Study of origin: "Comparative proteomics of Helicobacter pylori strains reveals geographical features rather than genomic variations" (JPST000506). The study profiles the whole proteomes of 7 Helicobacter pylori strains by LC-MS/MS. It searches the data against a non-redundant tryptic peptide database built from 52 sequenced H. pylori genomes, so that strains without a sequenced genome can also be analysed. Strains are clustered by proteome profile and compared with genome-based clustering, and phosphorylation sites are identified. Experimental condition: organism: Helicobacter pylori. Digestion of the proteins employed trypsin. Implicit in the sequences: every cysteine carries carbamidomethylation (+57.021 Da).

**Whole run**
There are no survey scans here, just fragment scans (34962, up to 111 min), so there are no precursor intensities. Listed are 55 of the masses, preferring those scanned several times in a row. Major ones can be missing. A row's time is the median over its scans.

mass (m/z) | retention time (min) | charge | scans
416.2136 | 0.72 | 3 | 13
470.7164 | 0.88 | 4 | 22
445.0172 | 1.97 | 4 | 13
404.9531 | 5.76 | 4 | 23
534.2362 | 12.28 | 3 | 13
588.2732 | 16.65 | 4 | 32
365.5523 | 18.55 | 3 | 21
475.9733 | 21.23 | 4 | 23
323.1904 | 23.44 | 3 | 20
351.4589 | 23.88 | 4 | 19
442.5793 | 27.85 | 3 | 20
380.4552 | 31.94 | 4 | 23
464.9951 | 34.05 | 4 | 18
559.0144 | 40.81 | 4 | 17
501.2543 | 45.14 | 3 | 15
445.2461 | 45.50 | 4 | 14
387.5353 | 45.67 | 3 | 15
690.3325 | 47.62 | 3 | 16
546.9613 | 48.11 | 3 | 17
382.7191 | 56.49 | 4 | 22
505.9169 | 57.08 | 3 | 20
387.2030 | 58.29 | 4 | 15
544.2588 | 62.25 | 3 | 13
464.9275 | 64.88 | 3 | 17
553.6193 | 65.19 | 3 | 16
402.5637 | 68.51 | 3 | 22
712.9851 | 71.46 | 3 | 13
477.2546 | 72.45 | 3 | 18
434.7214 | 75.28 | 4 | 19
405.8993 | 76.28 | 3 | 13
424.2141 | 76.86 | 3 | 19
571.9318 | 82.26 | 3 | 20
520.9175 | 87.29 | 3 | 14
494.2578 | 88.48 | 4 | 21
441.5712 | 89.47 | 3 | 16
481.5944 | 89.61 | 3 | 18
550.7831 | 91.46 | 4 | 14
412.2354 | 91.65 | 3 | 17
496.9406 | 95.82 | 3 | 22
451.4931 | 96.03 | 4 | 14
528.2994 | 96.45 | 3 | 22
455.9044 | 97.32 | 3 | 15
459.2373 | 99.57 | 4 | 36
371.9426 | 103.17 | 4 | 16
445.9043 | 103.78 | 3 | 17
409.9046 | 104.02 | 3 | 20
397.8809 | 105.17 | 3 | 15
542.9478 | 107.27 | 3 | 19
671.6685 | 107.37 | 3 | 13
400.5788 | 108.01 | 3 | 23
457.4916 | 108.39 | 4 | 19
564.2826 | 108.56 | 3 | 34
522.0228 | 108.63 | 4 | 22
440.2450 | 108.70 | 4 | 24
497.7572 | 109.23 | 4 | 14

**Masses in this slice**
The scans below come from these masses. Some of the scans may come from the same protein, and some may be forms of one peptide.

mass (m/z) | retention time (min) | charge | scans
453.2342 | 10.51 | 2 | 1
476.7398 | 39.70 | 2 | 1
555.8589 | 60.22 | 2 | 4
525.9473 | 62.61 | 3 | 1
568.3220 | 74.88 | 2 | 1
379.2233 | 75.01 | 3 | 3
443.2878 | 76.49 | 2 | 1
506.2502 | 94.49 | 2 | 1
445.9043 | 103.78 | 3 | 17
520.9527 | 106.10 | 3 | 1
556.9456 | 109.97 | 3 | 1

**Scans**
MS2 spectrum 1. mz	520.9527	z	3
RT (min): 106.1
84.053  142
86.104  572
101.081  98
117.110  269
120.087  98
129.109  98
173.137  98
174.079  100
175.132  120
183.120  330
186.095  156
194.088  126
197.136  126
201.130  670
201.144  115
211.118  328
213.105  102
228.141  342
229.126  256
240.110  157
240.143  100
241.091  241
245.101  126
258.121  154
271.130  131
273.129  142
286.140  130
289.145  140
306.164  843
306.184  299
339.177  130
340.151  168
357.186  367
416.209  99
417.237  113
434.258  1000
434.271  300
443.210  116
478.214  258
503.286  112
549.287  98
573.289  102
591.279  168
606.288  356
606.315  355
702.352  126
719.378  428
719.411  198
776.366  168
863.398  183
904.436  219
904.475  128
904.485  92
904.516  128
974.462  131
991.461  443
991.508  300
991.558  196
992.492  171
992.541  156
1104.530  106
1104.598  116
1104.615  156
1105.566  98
Interpreted peaks:
434.258: y3+
606.315: y5+
991.508: y9+
340.151: b3-NH3+
286.140: LGD internal
904.475: y8+
1104.598: y10+
549.287: y4+
Possible identities: {"VQEVLSGQLGDMRK as its M+1 isotope": "secure"}
From: Tat pathway signal sequence domain protein (F7218_07280, A0A7K1P2V7)

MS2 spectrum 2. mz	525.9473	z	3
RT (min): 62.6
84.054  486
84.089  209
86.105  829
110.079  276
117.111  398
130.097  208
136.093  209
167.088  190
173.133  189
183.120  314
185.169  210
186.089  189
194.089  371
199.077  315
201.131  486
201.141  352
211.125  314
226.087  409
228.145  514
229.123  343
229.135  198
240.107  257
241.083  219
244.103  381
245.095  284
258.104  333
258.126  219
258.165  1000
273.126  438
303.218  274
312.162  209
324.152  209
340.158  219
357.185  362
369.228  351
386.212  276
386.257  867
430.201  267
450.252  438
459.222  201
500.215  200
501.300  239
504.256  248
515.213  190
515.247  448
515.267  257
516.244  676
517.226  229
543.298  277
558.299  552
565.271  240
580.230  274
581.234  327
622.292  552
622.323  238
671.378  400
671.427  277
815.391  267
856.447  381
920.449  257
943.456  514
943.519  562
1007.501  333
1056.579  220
Interpreted peaks:
558.299: y5-CH4SO+
622.292: y5+
450.252: y3+
357.185: b3+
1007.501: y9+
303.218: y2+
920.449: y8+
504.256: y9++
565.271: y4+
1056.579: y10-CH4SO+
340.158: b3-NH3+
Possible identities: {"VQEVLSGQLGDM[Oxidation]RK": "probable"}
From: Tat pathway signal sequence domain protein (F7218_07280, A0A7K1P2V7)

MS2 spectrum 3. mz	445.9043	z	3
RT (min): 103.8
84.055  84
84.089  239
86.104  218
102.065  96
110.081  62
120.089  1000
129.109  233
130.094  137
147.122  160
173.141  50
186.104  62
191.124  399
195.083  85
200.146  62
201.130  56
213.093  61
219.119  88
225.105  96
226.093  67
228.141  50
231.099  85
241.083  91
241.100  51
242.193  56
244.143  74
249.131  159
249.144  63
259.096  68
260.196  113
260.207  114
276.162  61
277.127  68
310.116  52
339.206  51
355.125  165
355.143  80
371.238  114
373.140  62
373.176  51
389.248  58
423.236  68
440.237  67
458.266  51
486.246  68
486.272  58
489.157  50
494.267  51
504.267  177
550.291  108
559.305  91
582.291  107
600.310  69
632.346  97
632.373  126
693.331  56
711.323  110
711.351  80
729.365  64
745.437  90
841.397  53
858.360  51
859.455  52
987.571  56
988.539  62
Interpreted peaks:
504.267: y4+
632.373: y5+
260.196: y2+
550.291: y9-H2O++
745.437: y6+
988.539: y8+
Possible identities: {"AFEENLKDEIK": "probable"}
From: Chaperone protein HtpG (htpG, P56116)

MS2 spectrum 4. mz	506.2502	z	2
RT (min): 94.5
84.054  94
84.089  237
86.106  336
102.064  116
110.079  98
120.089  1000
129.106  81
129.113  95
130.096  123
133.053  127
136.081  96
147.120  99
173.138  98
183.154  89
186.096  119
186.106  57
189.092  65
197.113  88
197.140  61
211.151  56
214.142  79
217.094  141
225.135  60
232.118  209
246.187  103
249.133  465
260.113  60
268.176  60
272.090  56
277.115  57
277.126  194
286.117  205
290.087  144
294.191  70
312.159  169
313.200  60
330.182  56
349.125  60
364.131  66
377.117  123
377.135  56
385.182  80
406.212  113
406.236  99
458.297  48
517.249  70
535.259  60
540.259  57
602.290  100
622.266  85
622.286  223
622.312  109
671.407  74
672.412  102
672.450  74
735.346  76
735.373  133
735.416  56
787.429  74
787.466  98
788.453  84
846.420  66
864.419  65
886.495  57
Interpreted peaks:
622.286: y5+
735.373: y6+
406.212: y3+
517.249: y4-H2O+
864.419: y7+
535.259: y4+
277.115: b2+
Possible identities: {"FEISECVK": "probable"}
From: Chaperone protein HtpG (htpG, P56116)

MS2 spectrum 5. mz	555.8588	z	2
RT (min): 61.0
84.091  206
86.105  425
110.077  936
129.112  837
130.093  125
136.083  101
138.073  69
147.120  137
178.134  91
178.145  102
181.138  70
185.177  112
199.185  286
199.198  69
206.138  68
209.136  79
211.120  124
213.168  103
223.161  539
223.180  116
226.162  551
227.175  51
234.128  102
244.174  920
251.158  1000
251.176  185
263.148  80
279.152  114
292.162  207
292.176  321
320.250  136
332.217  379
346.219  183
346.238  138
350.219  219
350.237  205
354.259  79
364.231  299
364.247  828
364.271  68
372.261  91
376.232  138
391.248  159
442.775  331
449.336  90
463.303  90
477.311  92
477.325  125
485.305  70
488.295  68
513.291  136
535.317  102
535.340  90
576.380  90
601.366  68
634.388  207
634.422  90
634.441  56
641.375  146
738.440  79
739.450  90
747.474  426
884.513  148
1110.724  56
Interpreted peaks:
747.474: y6+
442.775: y7++
364.231: b3+
634.388: y5+
346.219: b3-H2O+
477.325: b4+
535.317: y4+
372.261: y3+
576.380: b5+
739.450: b6+
227.175: b2+
Possible identities: {"LIHLVYKPK": "probable"}
From: Cytosol aminopeptidase (pepA, O25294)

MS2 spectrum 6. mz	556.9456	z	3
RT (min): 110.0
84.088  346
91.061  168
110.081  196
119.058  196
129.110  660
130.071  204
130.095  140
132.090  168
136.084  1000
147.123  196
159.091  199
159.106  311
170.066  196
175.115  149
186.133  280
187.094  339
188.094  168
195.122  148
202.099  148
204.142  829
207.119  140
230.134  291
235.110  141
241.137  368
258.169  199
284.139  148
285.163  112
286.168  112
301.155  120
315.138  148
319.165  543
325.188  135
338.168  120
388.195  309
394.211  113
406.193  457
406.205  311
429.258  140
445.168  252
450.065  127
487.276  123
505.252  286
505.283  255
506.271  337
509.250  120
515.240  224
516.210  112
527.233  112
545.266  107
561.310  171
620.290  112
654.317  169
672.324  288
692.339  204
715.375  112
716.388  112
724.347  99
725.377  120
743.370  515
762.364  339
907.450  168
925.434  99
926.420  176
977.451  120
Interpreted peaks:
319.165: y3+
743.370: b7+
406.193: y4+
762.364: y7+
672.324: b6+
505.252: y5+
445.168: NSDQ internal
159.091: imm. W
654.317: b6-H2O+
325.188: b3-NH3+
301.155: y3-H2O+
977.451: b9+
527.233: b5-NH3+
620.290: y11++
925.434: y8+
Possible identities: {"KVNSDQAYAWVSDGK as its M+1 isotope": "probable"}
From: Chaperone protein HtpG (htpG, P56116)

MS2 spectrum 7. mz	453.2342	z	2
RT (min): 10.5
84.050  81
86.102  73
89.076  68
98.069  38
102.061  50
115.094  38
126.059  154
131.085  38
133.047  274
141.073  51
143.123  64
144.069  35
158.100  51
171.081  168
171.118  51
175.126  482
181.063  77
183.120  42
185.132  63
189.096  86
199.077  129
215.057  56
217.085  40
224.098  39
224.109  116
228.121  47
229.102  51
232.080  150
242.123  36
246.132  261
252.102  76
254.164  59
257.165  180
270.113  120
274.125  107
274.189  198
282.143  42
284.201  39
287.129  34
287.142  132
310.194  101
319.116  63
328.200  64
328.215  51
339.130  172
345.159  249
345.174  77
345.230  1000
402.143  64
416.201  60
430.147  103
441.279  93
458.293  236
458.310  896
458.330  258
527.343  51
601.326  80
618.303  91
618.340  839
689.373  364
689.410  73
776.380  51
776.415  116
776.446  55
Interpreted peaks:
345.230: y3+
458.310: y4+
618.340: y5+
689.373: y6+
345.159: ACL internal
274.189: y2+
257.165: y2-NH3+
270.113: b3-H2O+
776.415: y7+
274.125: CL internal
430.147: b4-H2O+
441.279: y4-NH3+
601.326: y5-NH3+
328.200: y3-NH3+
185.132: LA internal
416.201: ACLA internal
217.085: b2+
284.201: LAV internal
Possible identities: {"ESACLAVR": "secure"}
From: Cytosol aminopeptidase (pepA, O25294)

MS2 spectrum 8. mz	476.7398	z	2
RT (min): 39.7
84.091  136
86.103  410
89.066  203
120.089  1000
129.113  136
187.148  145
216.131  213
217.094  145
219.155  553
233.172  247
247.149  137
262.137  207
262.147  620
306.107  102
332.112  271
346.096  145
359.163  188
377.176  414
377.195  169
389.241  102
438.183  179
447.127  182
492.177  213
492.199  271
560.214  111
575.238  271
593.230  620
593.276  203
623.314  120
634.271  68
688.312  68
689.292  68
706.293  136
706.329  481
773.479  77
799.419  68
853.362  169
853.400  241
Interpreted peaks:
593.230: y5+
706.329: y6+
377.176: y3+
332.112: TDD internal
492.199: y4+
575.238: y5-H2O+
853.400: y7+
262.137: y2+
359.163: y3-H2O+
247.149: b2+
689.292: y6-NH3+
688.312: y6-H2O+
Possible identities: {"VFITDDDK": "secure"}
From: Chaperone protein HtpG (htpG, P56116)

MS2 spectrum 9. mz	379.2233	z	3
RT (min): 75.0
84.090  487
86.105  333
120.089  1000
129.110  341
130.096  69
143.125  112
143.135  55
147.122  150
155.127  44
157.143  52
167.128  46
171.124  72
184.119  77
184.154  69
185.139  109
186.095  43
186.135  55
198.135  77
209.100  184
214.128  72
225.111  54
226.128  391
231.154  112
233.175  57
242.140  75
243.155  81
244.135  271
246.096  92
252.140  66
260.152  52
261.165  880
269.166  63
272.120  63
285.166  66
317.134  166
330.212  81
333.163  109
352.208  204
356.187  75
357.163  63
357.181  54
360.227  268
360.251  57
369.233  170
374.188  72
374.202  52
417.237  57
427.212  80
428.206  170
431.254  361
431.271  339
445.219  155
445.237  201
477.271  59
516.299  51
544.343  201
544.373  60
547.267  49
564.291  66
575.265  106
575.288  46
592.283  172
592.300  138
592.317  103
Interpreted peaks:
431.254: y4+
360.227: y3+
544.343: y5+
592.283: b5+
445.219: b4+
575.265: b5-NH3+
427.212: b4-H2O+
374.188: b3+
564.291: a5+
357.163: b3-NH3+
Possible identities: {"KMNAFLAVNK": "probable"}
From: Cytosol aminopeptidase (pepA, O25294)

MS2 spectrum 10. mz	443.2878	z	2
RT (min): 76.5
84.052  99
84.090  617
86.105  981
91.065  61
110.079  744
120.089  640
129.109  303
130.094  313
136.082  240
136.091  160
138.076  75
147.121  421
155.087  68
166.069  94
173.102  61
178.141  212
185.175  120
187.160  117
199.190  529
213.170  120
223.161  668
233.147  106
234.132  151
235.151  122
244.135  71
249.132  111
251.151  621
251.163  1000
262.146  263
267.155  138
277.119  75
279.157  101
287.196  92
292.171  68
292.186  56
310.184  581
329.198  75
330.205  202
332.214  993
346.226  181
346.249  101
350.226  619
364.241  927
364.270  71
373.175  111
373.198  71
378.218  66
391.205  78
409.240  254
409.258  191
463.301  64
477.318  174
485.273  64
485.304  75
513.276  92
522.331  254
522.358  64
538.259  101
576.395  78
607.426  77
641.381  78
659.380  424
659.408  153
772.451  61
Interpreted peaks:
364.241: b3+
659.380: y5+
409.240: y3+
522.331: y4+
346.226: b3-H2O+
477.318: b4+
576.395: b5+
Possible identities: {"LIHLVYK": "uncertain"}
From: Cytosol aminopeptidase (pepA, O25294), if the peptide is right

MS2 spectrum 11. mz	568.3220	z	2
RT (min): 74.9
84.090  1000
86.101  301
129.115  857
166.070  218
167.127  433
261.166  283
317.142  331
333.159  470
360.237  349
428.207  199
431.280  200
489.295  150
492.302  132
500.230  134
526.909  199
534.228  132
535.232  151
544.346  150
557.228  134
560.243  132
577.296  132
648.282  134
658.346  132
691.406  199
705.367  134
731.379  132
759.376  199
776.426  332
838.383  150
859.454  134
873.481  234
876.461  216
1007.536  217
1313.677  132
Interpreted peaks:
776.426: b7+
1007.536: y9+
691.406: y6+
759.376: b7-NH3+
544.346: y5+
705.367: b6+
859.454: y8-NH3+
Possible identities: {"KMNAFLAVNK": "secure"}
From: Cytosol aminopeptidase (pepA, O25294)

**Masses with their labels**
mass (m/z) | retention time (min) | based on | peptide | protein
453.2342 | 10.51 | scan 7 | ESACLAVR | pepA
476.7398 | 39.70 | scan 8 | VFITDDDK | htpG
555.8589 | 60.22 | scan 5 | LIHLVYKPK | pepA
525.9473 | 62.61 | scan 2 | VQEVLSGQLGDM[Oxidation]RK | Tat pathway signal sequence domain protein (A0A7K1P2V7)
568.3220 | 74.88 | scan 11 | KMNAFLAVNK | pepA
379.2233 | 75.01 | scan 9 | KMNAFLAVNK | pepA
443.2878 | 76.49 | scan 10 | LIHLVYK (only a guess) | pepA, if the peptide is right
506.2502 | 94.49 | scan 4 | FEISECVK | htpG
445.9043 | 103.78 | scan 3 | AFEENLKDEIK | htpG
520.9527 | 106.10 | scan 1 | VQEVLSGQLGDMRK as its M+1 isotope | Tat pathway signal sequence domain protein (A0A7K1P2V7)
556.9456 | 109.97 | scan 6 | KVNSDQAYAWVSDGK as its M+1 isotope | htpG

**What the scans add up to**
- Scans 3, 4, 6 and 8: 4 peptides of Chaperone protein HtpG (htpG, P56116). These scans cover residues 142-156, 159-166, 309-316 and 512-522 of its 621 residues.
- Scans 5, 7, 9 and 11: 3 peptides of Cytosol aminopeptidase (pepA, O25294). These scans cover residues 72-79, 220-229 and 239-247 of its 496 residues. Scan 10 may belong here too.